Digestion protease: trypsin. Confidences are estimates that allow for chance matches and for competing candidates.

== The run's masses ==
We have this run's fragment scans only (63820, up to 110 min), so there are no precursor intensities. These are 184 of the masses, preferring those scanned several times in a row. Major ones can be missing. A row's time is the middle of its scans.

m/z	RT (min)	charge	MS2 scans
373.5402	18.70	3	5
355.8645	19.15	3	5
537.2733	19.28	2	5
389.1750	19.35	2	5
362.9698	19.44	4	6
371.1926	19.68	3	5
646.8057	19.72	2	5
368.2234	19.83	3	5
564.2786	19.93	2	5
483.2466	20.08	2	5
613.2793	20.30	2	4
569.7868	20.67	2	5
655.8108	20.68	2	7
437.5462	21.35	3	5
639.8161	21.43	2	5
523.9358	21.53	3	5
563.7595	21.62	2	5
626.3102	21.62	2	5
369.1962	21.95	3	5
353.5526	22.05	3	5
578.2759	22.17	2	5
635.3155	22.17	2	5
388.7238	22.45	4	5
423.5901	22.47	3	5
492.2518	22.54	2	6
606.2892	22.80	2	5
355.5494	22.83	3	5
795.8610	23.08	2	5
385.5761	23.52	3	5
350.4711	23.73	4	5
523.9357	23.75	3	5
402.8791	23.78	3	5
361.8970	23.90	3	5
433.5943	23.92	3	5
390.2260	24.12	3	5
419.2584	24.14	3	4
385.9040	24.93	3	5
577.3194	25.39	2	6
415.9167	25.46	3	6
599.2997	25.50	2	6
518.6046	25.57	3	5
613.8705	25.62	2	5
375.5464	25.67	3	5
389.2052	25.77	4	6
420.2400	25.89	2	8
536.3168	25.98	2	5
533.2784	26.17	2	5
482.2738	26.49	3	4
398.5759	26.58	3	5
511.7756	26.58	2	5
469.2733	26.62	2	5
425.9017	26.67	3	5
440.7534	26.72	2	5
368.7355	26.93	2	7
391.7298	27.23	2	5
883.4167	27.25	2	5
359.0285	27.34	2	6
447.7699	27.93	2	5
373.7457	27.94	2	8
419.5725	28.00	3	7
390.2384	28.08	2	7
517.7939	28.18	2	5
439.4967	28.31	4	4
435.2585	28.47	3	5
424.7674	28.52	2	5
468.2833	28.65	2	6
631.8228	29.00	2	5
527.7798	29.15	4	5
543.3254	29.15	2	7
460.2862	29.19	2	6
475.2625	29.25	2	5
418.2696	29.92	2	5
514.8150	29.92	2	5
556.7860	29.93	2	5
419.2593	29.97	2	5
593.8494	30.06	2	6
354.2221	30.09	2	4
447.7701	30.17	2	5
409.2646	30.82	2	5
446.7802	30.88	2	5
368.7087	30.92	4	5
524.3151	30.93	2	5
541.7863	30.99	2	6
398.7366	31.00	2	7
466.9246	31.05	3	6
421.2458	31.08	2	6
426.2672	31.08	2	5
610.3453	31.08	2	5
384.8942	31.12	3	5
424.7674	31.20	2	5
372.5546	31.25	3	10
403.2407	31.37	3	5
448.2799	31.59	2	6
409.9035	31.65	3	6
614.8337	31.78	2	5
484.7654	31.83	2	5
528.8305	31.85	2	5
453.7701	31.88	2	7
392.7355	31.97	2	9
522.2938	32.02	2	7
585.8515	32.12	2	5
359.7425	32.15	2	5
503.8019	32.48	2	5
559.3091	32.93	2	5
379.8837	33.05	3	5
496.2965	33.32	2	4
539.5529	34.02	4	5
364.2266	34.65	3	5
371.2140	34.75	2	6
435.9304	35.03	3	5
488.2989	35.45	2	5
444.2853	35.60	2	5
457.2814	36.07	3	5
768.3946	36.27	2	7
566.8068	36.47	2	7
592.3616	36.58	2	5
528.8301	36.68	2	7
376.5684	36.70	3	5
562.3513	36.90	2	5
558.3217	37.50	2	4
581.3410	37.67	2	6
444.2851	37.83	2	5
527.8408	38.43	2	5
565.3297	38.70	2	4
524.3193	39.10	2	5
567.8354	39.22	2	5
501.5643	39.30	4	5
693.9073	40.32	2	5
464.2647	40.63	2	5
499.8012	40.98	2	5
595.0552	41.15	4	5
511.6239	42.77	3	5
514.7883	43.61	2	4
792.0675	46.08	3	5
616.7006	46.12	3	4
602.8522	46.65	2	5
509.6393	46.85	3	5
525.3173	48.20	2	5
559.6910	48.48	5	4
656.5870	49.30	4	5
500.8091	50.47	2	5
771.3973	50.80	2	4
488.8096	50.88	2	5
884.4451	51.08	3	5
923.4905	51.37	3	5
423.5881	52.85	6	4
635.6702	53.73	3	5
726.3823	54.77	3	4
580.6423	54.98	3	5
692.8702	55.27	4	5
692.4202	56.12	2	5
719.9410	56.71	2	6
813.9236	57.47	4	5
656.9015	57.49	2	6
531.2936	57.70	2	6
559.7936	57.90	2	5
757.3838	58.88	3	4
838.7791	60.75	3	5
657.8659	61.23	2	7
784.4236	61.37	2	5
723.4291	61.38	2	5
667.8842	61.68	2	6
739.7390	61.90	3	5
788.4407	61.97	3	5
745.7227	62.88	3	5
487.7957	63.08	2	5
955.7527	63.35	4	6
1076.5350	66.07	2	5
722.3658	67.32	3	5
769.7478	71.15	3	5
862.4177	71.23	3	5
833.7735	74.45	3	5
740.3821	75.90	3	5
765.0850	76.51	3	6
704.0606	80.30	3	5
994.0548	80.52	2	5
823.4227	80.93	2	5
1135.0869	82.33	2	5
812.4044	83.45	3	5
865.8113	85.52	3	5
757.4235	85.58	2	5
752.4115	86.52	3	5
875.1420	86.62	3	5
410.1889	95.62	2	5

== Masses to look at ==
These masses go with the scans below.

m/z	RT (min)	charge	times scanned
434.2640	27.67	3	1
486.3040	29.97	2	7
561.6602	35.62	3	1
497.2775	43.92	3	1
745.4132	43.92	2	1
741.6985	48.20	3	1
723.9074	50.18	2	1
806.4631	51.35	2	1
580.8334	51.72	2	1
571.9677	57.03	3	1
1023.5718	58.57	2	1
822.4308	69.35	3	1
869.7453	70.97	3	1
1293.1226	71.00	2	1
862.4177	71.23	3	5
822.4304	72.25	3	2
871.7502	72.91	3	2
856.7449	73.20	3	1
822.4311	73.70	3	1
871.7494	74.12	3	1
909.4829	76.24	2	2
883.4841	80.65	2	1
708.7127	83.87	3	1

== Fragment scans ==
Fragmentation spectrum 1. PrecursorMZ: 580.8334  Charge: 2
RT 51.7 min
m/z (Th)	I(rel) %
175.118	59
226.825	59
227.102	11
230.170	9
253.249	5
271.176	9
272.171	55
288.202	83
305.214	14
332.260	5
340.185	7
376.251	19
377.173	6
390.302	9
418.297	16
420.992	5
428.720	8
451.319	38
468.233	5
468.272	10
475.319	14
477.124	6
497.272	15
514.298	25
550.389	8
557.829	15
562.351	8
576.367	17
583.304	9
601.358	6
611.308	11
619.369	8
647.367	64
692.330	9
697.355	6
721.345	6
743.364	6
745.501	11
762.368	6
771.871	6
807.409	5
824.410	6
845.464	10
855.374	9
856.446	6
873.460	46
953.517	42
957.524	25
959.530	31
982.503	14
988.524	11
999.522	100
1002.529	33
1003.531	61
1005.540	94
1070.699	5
Annotated peaks: -
Possible identities: no confident match

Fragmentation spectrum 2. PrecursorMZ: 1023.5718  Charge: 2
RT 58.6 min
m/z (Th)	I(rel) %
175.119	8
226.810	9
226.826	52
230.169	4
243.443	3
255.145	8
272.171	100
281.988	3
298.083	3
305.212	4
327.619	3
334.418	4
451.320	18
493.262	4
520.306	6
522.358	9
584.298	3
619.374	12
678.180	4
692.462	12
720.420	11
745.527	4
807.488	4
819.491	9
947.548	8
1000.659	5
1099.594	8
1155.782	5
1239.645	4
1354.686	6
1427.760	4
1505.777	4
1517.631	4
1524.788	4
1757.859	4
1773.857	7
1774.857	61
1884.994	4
Annotated peaks: {"y1": 451.320, "b3": 619.374, "y4": 692.462, "b4": 720.420, "b5": 819.491, "y2": 522.358, "b6": 947.548, "y7": 1099.594, "b2": 520.306, "b9": 1354.686, "b8": 1239.645, "y10": 1427.760, "y5": 807.488, "b11": 1524.788, "whole tag": 305.212}
Possible identities:
1) (tmtpro)-SQVTVQYEN(deam)GIAK(tmtpro), 99%

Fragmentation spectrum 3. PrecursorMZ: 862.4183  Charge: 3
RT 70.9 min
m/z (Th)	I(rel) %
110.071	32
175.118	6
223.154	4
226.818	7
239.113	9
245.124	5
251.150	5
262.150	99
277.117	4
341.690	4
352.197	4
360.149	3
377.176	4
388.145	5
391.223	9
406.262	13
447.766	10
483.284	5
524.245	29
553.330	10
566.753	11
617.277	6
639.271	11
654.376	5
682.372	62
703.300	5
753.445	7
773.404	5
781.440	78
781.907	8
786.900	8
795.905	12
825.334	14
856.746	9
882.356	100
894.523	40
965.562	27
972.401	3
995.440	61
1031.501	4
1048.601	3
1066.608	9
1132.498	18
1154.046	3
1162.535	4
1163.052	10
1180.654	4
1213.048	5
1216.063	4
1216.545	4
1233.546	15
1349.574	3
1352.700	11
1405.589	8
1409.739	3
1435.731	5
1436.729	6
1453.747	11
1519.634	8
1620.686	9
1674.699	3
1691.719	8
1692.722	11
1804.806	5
Annotated peaks: {"y8": 882.356, "y2": 262.150, "b4": 781.440, "b3": 682.372, "y9": 995.440, "b5": 894.523, "immonium H": 110.071, "y4": 524.245, "b6": 965.562, "y10": 1132.498, "y11": 1233.546, "y7": 825.334, "b1": 406.262, "b12(2+)": 795.905, "b10": 1352.700, "y10(2+)": 566.753, "b11": 1453.747, "y16 13C": 1692.722, "y5": 639.271, "b2": 553.330, "precursor-NH3(3+)": 856.746, "b7": 1066.608, "internal-TH": 239.113, "y15": 1620.686, "y16": 1691.719, "y14": 1519.634, "b12-H2O(2+)": 786.900, "y13": 1405.589, "a4": 753.445, "y11(2+)": 617.277, "y1": 175.118, "b11-NH3": 1436.729, "b11-H2O": 1435.731, "internal-HL": 251.150, "y17": 1804.806, "y2-NH3": 245.124, "y13(2+)": 703.300, "internal-TNGD": 388.145, "a3": 654.376, "internal-HL-CO": 223.154, "internal-THL": 352.197, "y3": 377.176, "internal-FE": 277.117, "b8": 1180.654, "b17(2+)": 1031.501, "y3-NH3": 360.149, "b7-H2O": 1048.601, "b19-NH3(2+)": 1154.046, "y16-NH3": 1674.699}
Possible identities:
1) (tmtpro)-TFEVLATNGDTHLGGEDFDSR, 99%

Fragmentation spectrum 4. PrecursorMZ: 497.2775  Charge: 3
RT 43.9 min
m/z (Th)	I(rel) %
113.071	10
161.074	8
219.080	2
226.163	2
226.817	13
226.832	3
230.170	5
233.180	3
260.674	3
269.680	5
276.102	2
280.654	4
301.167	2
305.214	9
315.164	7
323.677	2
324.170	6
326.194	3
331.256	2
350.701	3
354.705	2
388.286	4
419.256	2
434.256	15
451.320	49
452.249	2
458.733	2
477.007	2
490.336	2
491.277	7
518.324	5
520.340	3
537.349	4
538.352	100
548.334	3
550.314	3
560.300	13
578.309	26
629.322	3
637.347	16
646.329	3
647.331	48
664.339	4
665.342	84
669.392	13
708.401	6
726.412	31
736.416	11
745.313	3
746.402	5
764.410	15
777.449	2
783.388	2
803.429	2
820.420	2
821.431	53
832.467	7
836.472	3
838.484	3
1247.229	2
Annotated peaks: {"y2": 538.352, "b4": 665.342, "b6": 821.431, "y1": 451.320, "b4-H2O": 647.331, "y4": 726.412, "b3": 578.309, "a4": 637.347, "b5": 764.410, "b1": 434.256, "b3-H2O": 560.300, "y3": 669.392, "a5": 736.416, "whole tag": 305.214, "b2": 491.277, "y4-H2O": 708.401, "y2(2+)": 269.680, "b5-H2O": 746.402, "y3-H2O(2+)": 326.194, "y2-H2O": 520.340, "a3": 550.314, "y2-H2O(2+)": 260.674, "internal-MS": 219.080, "y4-H2O(2+)": 354.705, "y1(2+)": 226.163, "internal-GMS": 276.102}
Possible identities:
1) (tmtpro)-EGSSVGMSK(tmtpro), 99%

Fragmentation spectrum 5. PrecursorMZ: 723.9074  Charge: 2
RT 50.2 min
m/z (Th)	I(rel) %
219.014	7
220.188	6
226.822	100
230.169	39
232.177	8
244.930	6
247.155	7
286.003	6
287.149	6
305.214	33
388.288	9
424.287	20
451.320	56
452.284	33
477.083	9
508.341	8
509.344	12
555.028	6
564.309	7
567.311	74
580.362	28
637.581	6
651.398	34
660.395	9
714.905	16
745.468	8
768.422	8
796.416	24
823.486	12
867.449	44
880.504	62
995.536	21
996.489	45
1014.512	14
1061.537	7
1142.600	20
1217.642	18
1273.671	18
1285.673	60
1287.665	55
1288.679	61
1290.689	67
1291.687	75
Annotated peaks: {"b2": 567.311, "y6": 880.504, "y1": 451.320, "b7": 996.489, "b6": 867.449, "y3": 651.398, "whole tag": 305.214, "b1": 452.284, "y2": 580.362, "b5": 796.416, "y7": 995.536, "a1": 424.287, "precursor-H2O(2+)": 714.905, "y5": 823.486, "a5": 768.422}
Possible identities:
1) (tmtpro)-FDGTAAEK(tmtpro), 99%

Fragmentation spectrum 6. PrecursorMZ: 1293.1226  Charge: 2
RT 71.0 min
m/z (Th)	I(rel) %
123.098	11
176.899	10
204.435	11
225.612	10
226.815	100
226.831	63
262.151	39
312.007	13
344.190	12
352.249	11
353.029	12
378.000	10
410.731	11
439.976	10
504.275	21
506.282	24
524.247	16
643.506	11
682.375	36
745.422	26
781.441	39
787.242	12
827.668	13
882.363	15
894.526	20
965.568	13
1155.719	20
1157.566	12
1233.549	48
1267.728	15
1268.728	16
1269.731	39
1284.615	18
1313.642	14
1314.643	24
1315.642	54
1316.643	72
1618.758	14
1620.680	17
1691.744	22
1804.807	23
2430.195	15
The same neutral mass as scan 3, in a different charge state and at about the same time. The peaks in common include that scan's b6, y2, y4, y8, y11, y15, y16 and y17.
Annotated peaks: {"y11": 1233.549, "y2": 262.151, "b4": 781.441, "b3": 682.375, "y17": 1804.807, "y16": 1691.744, "b5": 894.526, "precursor-NH3(2+)": 1284.615, "y15": 1620.680, "y4": 524.247, "y8": 882.363, "b6": 965.568}
Possible identities:
1) (tmtpro)-TFEVLATNGDTHLGGEDFDSR, 90%

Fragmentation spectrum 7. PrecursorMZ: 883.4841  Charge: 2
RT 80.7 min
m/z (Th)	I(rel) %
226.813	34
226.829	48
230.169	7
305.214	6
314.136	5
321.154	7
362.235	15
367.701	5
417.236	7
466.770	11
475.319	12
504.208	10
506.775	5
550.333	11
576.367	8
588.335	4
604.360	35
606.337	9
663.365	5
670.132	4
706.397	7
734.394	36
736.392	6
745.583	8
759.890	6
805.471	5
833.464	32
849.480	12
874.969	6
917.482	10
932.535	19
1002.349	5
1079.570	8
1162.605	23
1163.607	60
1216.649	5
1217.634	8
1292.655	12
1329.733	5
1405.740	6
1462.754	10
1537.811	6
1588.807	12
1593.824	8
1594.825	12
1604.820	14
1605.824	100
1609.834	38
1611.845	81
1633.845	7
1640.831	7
Annotated peaks: {"b3": 604.360, "y10": 1162.605, "b1": 362.235, "b2": 475.319, "y7": 849.480, "y4": 550.333, "b6": 917.482, "a3": 576.367, "y2-NH3": 321.154, "whole tag": 305.214, "precursor-NH3(2+)": 874.969, "y6": 736.392, "b10": 1329.733}
Possible identities:
1) (tmtpro)-GLEPSELGELVYR, 99%

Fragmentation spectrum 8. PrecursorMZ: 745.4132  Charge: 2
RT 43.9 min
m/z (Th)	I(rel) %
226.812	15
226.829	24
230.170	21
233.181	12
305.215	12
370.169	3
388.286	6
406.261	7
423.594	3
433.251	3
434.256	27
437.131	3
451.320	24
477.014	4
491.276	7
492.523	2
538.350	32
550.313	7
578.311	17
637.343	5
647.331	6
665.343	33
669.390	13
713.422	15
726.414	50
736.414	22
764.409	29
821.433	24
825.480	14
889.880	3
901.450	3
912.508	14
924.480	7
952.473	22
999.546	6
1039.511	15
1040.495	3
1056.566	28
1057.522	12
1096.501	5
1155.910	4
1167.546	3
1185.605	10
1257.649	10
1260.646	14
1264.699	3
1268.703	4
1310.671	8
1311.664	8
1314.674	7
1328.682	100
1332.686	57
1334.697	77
The same neutral mass as scan 4, in a different charge state and at about the same time. Recurring here: scan 4's b3, b4, b5, b6, y1, y2, y3 and y4.
Annotated peaks: {"y4": 726.414, "b4": 665.343, "y2": 538.350, "b5": 764.409, "y8": 1056.566, "b1": 434.256, "y1": 451.320, "b6": 821.433, "precursor-H2O(2+)": 736.414, "b7": 952.473, "b3": 578.311, "b8": 1039.511, "y5": 825.480, "y6": 912.508, "y3": 669.390, "whole tag": 305.215, "a1": 406.261, "a7": 924.480, "b2": 491.276, "a3": 550.313, "b4-H2O": 647.331, "y7": 999.546, "a4": 637.343}
Possible identities:
1) (tmtpro)-EGSSVGMSK(tmtpro), 99%

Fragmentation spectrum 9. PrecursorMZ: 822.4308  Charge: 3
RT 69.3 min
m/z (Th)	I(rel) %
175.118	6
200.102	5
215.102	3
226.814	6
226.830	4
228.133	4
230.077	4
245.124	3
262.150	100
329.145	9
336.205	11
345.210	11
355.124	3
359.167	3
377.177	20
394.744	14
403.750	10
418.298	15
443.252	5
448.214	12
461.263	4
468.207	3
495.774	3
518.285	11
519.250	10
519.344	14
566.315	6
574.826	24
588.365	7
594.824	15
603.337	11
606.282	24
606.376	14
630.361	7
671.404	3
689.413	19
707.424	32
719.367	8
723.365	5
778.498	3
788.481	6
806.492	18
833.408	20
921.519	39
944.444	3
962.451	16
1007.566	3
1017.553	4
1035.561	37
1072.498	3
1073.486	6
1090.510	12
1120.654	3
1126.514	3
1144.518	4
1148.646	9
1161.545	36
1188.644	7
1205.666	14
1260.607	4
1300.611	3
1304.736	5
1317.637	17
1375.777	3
Annotated peaks: {"y2": 262.150, "b6": 921.519, "b7": 1035.561, "y11": 1161.545, "b4": 707.424, "y6": 606.282, "y3": 377.177, "y8": 833.408, "b4-H2O": 689.413, "b5": 806.492, "y13": 1317.637, "y9": 962.451, "b1": 418.298, "b3": 606.376, "b2": 519.344, "b9": 1205.666, "y10": 1090.510, "y4": 448.214, "y5": 519.250, "internal-VDN": 329.145, "b8": 1148.646, "y7": 719.367, "b9-NH3": 1188.644, "b3-H2O": 588.365, "y1": 175.118, "y10-NH3": 1073.486, "b5-H2O": 788.481, "b10": 1304.736, "internal-AQ": 200.102, "y12": 1260.607, "internal-NL": 228.133, "internal-DN": 230.077, "b7-H2O": 1017.553, "y11-NH3": 1144.518, "b11": 1375.777, "y10-H2O": 1072.498, "a7": 1007.566, "y3-H2O": 359.167, "y2-NH3": 245.124, "a5": 778.498, "internal-VD": 215.102, "a8": 1120.654, "y9-H2O": 944.444, "y13-NH3": 1300.611}
Possible identities:
1) (tmtpro)-LTSTVDNLGVAQENLSAAN(deam)SR, 99%

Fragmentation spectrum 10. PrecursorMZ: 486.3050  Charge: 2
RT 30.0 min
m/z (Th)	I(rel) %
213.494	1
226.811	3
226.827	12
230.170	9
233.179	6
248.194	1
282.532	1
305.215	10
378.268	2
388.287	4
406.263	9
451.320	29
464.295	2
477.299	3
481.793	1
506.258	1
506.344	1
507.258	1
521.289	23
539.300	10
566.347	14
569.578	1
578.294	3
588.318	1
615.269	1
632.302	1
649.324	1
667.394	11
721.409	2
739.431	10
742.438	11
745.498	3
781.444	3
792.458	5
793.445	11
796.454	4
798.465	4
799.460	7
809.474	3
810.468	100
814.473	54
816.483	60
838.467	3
Annotated peaks: -
Possible identities: no peptide assigned

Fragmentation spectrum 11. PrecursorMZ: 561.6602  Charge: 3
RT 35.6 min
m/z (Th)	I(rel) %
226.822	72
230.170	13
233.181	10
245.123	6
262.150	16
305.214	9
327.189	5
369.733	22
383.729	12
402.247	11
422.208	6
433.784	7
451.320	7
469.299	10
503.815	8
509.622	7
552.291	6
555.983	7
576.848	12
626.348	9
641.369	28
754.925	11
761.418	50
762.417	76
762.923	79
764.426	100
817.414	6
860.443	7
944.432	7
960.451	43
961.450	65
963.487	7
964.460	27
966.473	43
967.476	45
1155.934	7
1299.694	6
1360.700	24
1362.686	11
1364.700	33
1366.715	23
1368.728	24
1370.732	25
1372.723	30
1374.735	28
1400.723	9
Annotated peaks: {"b6(2+)": 641.369, "b5(2+)": 576.848, "b8(2+)": 754.925, "y3": 402.247, "b3(2+)": 469.299, "whole tag": 305.214, "b4-H2O(2+)": 503.815, "b2(2+)": 433.784, "precursor-NH3(3+)": 555.983, "y7": 817.414}
Possible identities:
1) (tmtpro)-EK(tmtpro)ASQELNR, 90%

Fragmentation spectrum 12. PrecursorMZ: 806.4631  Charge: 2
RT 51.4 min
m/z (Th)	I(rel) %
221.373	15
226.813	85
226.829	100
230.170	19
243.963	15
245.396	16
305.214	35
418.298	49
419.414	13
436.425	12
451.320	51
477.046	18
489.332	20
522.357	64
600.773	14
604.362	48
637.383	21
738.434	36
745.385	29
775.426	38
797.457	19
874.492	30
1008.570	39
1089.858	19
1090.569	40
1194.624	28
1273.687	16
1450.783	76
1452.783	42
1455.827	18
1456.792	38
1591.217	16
Annotated peaks: {"y2": 522.357, "y1": 451.320, "b1": 418.298, "b3": 604.362, "b8": 1090.569, "y7": 1008.570, "b5": 775.426, "y4": 738.434, "whole tag": 305.214, "b6": 874.492, "y9": 1194.624, "y3": 637.383, "b2": 489.332, "precursor-H2O(2+)": 797.457}
Possible identities:
1) (tmtpro)-IADGNVTDAK(tmtpro), 99%

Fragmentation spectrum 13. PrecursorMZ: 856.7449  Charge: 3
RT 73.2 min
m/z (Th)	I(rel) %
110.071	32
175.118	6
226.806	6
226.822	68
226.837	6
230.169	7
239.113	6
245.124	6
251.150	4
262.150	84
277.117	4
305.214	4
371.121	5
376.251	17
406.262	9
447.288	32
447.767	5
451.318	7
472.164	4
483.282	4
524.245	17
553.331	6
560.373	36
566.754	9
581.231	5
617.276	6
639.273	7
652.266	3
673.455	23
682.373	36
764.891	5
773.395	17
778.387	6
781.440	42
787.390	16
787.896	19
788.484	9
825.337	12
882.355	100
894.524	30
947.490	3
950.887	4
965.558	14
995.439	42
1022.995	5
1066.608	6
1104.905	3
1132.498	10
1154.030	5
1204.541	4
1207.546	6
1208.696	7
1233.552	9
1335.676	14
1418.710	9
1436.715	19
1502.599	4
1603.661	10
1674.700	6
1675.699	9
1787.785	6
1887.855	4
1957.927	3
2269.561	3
Relative to scan 6, the neutral mass is about 17.02 Da lighter. Recurring here: that scan's b3, b4, b5, b6, y2, y4, y8 and y11. Moved by the same mass: scan 6's y15 to 1603.661, y16 to 1674.700, y17 to 1787.785.
Annotated peaks: {"y8": 882.355, "y2": 262.150, "b4": 781.440, "y9": 995.439, "b3": 682.373, "immonium H": 110.071, "b5": 894.524, "b12(2+) 13C": 787.896, "b11": 1436.715, "y4": 524.245, "b12(2+)": 787.390, "b6": 965.558, "b10": 1335.676, "y7": 825.337, "y15": 1603.661, "y10": 1132.498, "y10(2+)": 566.754, "y16 13C": 1675.699, "b1": 406.262, "b11-H2O": 1418.710, "y11": 1233.552, "y5": 639.273, "y2-NH3": 245.124, "b12-H2O(2+)": 778.387, "y17": 1787.785, "y1": 175.118, "internal-TH": 239.113, "b2": 553.331, "b7": 1066.608, "y11(2+)": 617.276, "y16": 1674.700, "internal-TN(-nh3)GD": 371.121, "b19(2+)": 1154.030, "b17(2+)": 1022.995, "y14": 1502.599, "internal-FE": 277.117, "whole tag": 305.214, "internal-HL": 251.150}
Possible identities:
1) (tmtpro)-TFEVLATN(-nh3)GDTHLGGEDFDSR, 70%
2) something else, 30%

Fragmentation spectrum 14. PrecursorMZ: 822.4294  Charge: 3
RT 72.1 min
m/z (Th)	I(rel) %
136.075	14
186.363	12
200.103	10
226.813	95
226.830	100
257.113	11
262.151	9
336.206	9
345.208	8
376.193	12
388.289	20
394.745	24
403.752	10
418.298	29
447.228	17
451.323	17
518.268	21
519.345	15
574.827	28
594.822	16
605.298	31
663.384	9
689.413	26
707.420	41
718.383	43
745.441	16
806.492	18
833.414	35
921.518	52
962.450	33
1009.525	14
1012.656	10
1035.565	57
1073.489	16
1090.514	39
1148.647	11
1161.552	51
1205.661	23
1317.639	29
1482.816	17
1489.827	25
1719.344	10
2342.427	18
Same precursor as scan 9, but 3 min later. A modification may sit on another residue here, which would move the fragments between the two sites. The peaks in common include scan 9's b8, b9, y2, y8, y9, y10, y11 and y13.
Annotated peaks: {"b7": 1035.565, "b6": 921.518, "y11": 1161.552, "y7": 718.383, "b4": 707.420, "y10": 1090.514, "y8": 833.414, "y9": 962.450, "y6": 605.298, "b1": 418.298, "y13": 1317.639, "b4-H2O": 689.413, "b9": 1205.661, "y5": 518.268, "b5": 806.492, "y4": 447.228, "y10-NH3": 1073.489, "b2": 519.345, "y3": 376.193, "b8": 1148.647, "internal-AQ": 200.103, "y2": 262.151}
Possible identities:
1) (tmtpro)-LTSTVDNLGVAQEN(deam)LSAANSR, 99%

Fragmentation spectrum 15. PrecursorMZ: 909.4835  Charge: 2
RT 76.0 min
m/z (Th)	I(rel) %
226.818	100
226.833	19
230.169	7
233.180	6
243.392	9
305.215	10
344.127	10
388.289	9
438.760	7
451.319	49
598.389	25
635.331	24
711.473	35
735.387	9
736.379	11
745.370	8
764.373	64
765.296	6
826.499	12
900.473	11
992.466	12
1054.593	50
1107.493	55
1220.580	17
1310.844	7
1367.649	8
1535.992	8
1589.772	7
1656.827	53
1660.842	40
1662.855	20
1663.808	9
Annotated peaks: {"b5": 764.373, "b8": 1107.493, "y6": 1054.593, "y1": 451.319, "y3": 711.473, "y2": 598.389, "b4": 635.331, "b9": 1220.580, "b7": 992.466, "y4": 826.499, "precursor-H2O(2+)": 900.473, "a5": 736.379, "internal-PMD": 344.127, "whole tag": 305.215, "b10": 1367.649}
Possible identities:
1) (tmtpro)-GGSEEPMDLFK(tmtpro), 99%

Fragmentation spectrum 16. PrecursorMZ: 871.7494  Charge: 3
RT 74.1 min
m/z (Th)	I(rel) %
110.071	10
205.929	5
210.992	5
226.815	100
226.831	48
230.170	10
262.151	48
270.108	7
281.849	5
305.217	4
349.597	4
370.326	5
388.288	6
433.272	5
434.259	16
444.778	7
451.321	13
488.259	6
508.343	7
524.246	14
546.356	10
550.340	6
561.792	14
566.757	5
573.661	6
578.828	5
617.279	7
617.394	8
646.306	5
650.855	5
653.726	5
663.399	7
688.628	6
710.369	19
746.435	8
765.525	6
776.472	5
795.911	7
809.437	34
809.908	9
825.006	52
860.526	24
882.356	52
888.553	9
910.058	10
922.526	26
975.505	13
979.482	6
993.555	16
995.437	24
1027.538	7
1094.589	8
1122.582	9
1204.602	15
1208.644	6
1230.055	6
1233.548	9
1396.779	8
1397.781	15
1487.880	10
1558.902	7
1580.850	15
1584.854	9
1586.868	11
Compared with scan 3, the neutral mass is about 27.99 Da heavier. Recurring here: scan 3's y2, y4, y8, y9, y10(2+), y11 and y11(2+). Shifted by that mass: that scan's b1 to 434.259, b3 to 710.369, b4 to 809.437, b5 to 922.526, b6 to 993.555.
Annotated peaks: {"y8": 882.356, "y2": 262.151, "b4": 809.437, "b5": 922.526, "y9": 995.437, "b3": 710.369, "b1": 434.259, "b6": 993.555, "y4": 524.246, "immonium H": 110.071, "y11": 1233.548, "b12(2+)": 809.908, "b7": 1094.589, "y11(2+)": 617.279, "b16-NH3(2+)": 979.482, "b8": 1208.644, "y10(2+)": 566.757, "whole tag": 305.217}
Possible identities:
1) (tmtpro)-T(fo)FEVLATNGDTHLGGEDFDSR, 90%

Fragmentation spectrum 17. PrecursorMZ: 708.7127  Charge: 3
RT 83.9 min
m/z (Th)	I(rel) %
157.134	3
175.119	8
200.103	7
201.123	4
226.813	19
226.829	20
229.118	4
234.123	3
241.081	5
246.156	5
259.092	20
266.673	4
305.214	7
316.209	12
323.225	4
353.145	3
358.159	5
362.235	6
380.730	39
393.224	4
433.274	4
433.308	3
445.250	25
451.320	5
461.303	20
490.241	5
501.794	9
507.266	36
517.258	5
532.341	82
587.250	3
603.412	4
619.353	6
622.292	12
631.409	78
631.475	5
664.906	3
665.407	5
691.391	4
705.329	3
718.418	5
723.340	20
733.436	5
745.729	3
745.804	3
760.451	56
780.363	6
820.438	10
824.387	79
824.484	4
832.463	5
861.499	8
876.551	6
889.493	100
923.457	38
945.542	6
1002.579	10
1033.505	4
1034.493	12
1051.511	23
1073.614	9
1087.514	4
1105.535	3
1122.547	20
Annotated peaks: {"b6": 889.493, "b3": 532.341, "y7": 824.387, "b4": 631.409, "b5": 760.451, "y8": 923.457, "y4": 507.266, "y9": 1051.511, "y10": 1122.547, "y6": 723.340, "b2": 461.303, "internal-EE": 259.092, "y5": 622.292, "y9-NH3": 1034.493, "b7": 1002.579, "b8": 1073.614, "y1": 175.119, "a6": 861.499, "whole tag": 305.214, "internal-AQ": 200.103, "b1": 362.235, "y2": 246.156, "internal-EE-H2O": 241.081, "internal-VEE": 358.159, "y9-H2O(2+)": 517.258, "y4-NH3": 490.241, "y9-H2O": 1033.505, "internal-VE": 229.118, "y3": 393.224, "a4": 603.412, "internal-VT": 201.123, "y6-H2O": 705.329, "y10-NH3": 1105.535, "a2": 433.308}
Possible identities:
1) (tmtpro)-GVAVEELAQVTTDNFAR, 99%

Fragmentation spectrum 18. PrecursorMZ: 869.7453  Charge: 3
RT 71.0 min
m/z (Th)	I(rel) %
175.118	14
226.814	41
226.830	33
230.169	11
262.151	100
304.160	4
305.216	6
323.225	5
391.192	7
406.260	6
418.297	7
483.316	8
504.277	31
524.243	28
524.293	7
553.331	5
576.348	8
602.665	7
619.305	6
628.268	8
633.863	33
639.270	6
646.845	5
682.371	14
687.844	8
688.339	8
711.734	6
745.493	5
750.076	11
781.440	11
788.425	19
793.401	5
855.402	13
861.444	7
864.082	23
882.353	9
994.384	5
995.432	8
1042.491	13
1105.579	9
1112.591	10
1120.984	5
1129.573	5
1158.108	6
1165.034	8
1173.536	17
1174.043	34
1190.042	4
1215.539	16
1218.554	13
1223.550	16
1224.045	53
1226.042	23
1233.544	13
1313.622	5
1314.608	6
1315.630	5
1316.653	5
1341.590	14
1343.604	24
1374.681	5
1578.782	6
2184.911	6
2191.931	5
Against scan 3, this peptide measures about 21.98 Da heavier. Recurring here: scan 3's b4, y1, y2, y4, y5, y8, y9 and y11. Shifted by that mass, divided by the ion's charge: scan 3's b10 to 1374.681, b17(2+) to 1042.491.
Annotated peaks: {"y2": 262.151, "b19(2+) 13C": 1174.043, "y4": 524.243, "b19(2+)": 1173.536, "y11-H2O": 1215.539, "y1": 175.118, "b3": 682.371, "y11": 1233.544, "b17(2+)": 1042.491, "b4": 781.440, "y8": 882.353, "y9": 995.432, "b19-NH3(2+)": 1165.034, "y5": 639.270, "whole tag": 305.216, "y20-NH3": 2184.911, "b1": 406.260, "b2": 553.331, "b10": 1374.681}
Possible identities:
1) (tmtpro)-TFEVLATNGDTHLGGEDFDSR plus a sodium ion in place of a proton (+21.982 Da), site not determined, 90%

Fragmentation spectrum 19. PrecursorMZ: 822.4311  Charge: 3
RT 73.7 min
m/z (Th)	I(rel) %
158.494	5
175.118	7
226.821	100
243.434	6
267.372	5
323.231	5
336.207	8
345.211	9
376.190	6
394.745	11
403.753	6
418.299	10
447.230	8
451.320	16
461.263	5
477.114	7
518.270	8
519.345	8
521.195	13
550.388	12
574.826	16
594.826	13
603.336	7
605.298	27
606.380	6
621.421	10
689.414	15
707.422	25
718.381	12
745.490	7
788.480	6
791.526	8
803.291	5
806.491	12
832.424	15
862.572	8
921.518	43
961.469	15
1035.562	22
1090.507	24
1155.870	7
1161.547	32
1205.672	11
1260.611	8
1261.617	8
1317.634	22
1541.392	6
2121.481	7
The same precursor as scan 9, but 4 min later. A modification may sit on another residue here, which would move the fragments between the two sites. Shared peaks include scan 9's b6, b7, b9, y1, y10, y11, y12 and y13.
Annotated peaks: {"b6": 921.518, "y11": 1161.547, "y6": 605.298, "b4": 707.422, "y10": 1090.507, "y13": 1317.634, "b7": 1035.562, "b4-H2O": 689.414, "y8": 832.424, "y9": 961.469, "y7": 718.381, "b5": 806.491, "b9": 1205.672, "b1": 418.299, "y5": 518.270, "b2": 519.345, "y12 13C": 1261.617, "y4": 447.230, "y12": 1260.611, "y1": 175.118, "b5-H2O": 788.480, "y3": 376.190, "b3": 606.380}
Possible identities:
1) (tmtpro)-LTSTVDNLGVAQ(deam)ENLSAANSR, 99%

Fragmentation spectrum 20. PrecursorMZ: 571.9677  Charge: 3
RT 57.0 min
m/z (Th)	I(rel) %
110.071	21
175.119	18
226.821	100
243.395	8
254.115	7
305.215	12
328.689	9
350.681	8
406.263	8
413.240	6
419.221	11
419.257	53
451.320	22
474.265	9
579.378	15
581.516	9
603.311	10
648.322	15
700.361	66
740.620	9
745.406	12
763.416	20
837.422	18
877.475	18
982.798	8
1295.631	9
Annotated peaks: {"y6": 700.361, "b1": 419.257, "immonium H": 110.071, "y7": 837.422, "b5": 877.475, "y1": 175.119, "y11(2+)": 648.322, "whole tag": 305.215, "y5": 603.311, "y4": 474.265, "y11": 1295.631, "y6(2+)": 350.681}
Possible identities:
1) (tmtpro)-NPFVDHPELADR, 99%

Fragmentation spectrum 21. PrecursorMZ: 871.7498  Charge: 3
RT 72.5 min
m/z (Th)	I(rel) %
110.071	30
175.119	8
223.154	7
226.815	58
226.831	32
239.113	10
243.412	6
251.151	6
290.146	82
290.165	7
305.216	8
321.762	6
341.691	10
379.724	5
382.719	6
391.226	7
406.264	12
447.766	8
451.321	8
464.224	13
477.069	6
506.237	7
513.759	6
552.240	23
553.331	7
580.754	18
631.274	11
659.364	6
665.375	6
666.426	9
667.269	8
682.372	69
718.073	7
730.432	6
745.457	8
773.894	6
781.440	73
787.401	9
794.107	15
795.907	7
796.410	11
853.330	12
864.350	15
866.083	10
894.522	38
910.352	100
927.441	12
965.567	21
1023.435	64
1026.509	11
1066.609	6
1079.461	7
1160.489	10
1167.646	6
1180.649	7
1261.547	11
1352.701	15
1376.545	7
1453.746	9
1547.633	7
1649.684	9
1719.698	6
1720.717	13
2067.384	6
Relative to scan 3, this peptide measures about 27.99 Da heavier. Recurring here: that scan's b5, b6, b7, b8, b10, b11, b12(2+) and y1. Shifted by that mass: scan 3's y2 to 290.146, y4 to 552.240, y5 to 667.269, y7 to 853.330, y8 to 910.352.
Annotated peaks: {"y8": 910.352, "y2": 290.146, "b4": 781.440, "b3": 682.372, "y9": 1023.435, "b5": 894.522, "immonium H": 110.071, "y4": 552.240, "b6": 965.567, "y10(2+)": 580.754, "b10": 1352.701, "b1": 406.264, "y7": 853.330, "y11": 1261.547, "b12(2+) 13C": 796.410, "y11(2+)": 631.274, "internal-TH": 239.113, "y10": 1160.489, "b11": 1453.746, "b12-NH3(2+)": 787.401, "whole tag": 305.216, "y1": 175.119, "y5": 667.269, "b2": 553.331, "y14": 1547.633, "internal-HL-CO": 223.154, "b12(2+)": 795.907, "b8": 1180.649, "b7": 1066.609, "internal-HL": 251.151}
Possible identities:
1) (tmtpro)-TFEVLATNGDTHLGGEDFDS(fo)R, 90%

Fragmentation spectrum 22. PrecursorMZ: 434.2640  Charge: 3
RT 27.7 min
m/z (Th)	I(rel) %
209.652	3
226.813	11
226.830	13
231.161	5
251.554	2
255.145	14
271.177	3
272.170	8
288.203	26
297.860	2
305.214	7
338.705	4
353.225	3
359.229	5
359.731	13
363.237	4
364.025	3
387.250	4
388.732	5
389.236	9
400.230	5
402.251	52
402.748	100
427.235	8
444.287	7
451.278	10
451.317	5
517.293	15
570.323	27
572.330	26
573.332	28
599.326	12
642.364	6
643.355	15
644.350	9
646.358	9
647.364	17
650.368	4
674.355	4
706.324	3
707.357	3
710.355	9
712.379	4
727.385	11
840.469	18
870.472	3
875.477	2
Annotated peaks: {"y7": 840.469, "y2-NH3": 255.145, "y5": 599.326, "y6": 727.385, "b5(2+)": 451.278, "y6-NH3": 710.355, "y2": 272.170, "whole tag": 305.214, "y3": 400.230, "b1(2+)": 231.161, "b4(2+)": 387.250}
Possible identities:
1) (tmtpro)-RLQAQQPR, 99%

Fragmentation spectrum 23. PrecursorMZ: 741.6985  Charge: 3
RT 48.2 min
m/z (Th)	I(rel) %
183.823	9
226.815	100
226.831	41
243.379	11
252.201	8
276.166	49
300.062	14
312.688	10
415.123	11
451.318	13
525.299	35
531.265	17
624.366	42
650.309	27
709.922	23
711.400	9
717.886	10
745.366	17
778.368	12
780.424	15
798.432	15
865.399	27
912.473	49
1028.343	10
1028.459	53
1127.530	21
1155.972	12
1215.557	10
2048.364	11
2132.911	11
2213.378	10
Annotated peaks: {"y9": 1028.459, "y2": 276.166, "b6": 912.473, "b3": 624.366, "b2": 525.299, "y8": 865.399, "y6": 650.309, "y10": 1127.530, "b5-H2O": 780.424, "b5": 798.432, "y7": 778.368, "b4": 711.400}
Possible identities:
1) (tmtpro)-GYVSSNPSVYSQSTADTR, 99%

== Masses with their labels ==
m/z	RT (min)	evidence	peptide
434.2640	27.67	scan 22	(tmtpro)-RLQAQQPR
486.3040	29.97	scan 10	no label
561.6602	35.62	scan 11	(tmtpro)-EK(tmtpro)ASQELNR
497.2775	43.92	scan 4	(tmtpro)-EGSSVGMSK(tmtpro)
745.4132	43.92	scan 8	(tmtpro)-EGSSVGMSK(tmtpro)
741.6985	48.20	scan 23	(tmtpro)-GYVSSNPSVYSQSTADTR
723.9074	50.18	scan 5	(tmtpro)-FDGTAAEK(tmtpro)
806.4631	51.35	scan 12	(tmtpro)-IADGNVTDAK(tmtpro)
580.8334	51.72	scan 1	no label
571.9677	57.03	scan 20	(tmtpro)-NPFVDHPELADR
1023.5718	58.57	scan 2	(tmtpro)-SQVTVQYEN(deam)GIAK(tmtpro)
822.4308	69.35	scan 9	(tmtpro)-LTSTVDNLGVAQENLSAAN(deam)SR
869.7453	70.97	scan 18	(tmtpro)-TFEVLATNGDTHLGGEDFDSR with a sodium ion in place of a proton (+21.982 Da) (unlocalised)
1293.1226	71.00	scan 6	(tmtpro)-TFEVLATNGDTHLGGEDFDSR
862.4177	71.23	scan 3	(tmtpro)-TFEVLATNGDTHLGGEDFDSR
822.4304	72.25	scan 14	(tmtpro)-LTSTVDNLGVAQEN(deam)LSAANSR
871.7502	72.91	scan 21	(tmtpro)-TFEVLATNGDTHLGGEDFDS(fo)R
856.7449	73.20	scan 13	(tmtpro)-TFEVLATN(-nh3)GDTHLGGEDFDSR (uncertain)
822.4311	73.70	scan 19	(tmtpro)-LTSTVDNLGVAQ(deam)ENLSAANSR
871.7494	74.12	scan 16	(tmtpro)-T(fo)FEVLATNGDTHLGGEDFDSR
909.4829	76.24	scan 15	(tmtpro)-GGSEEPMDLFK(tmtpro)
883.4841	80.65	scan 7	(tmtpro)-GLEPSELGELVYR
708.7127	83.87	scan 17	(tmtpro)-GVAVEELAQVTTDNFAR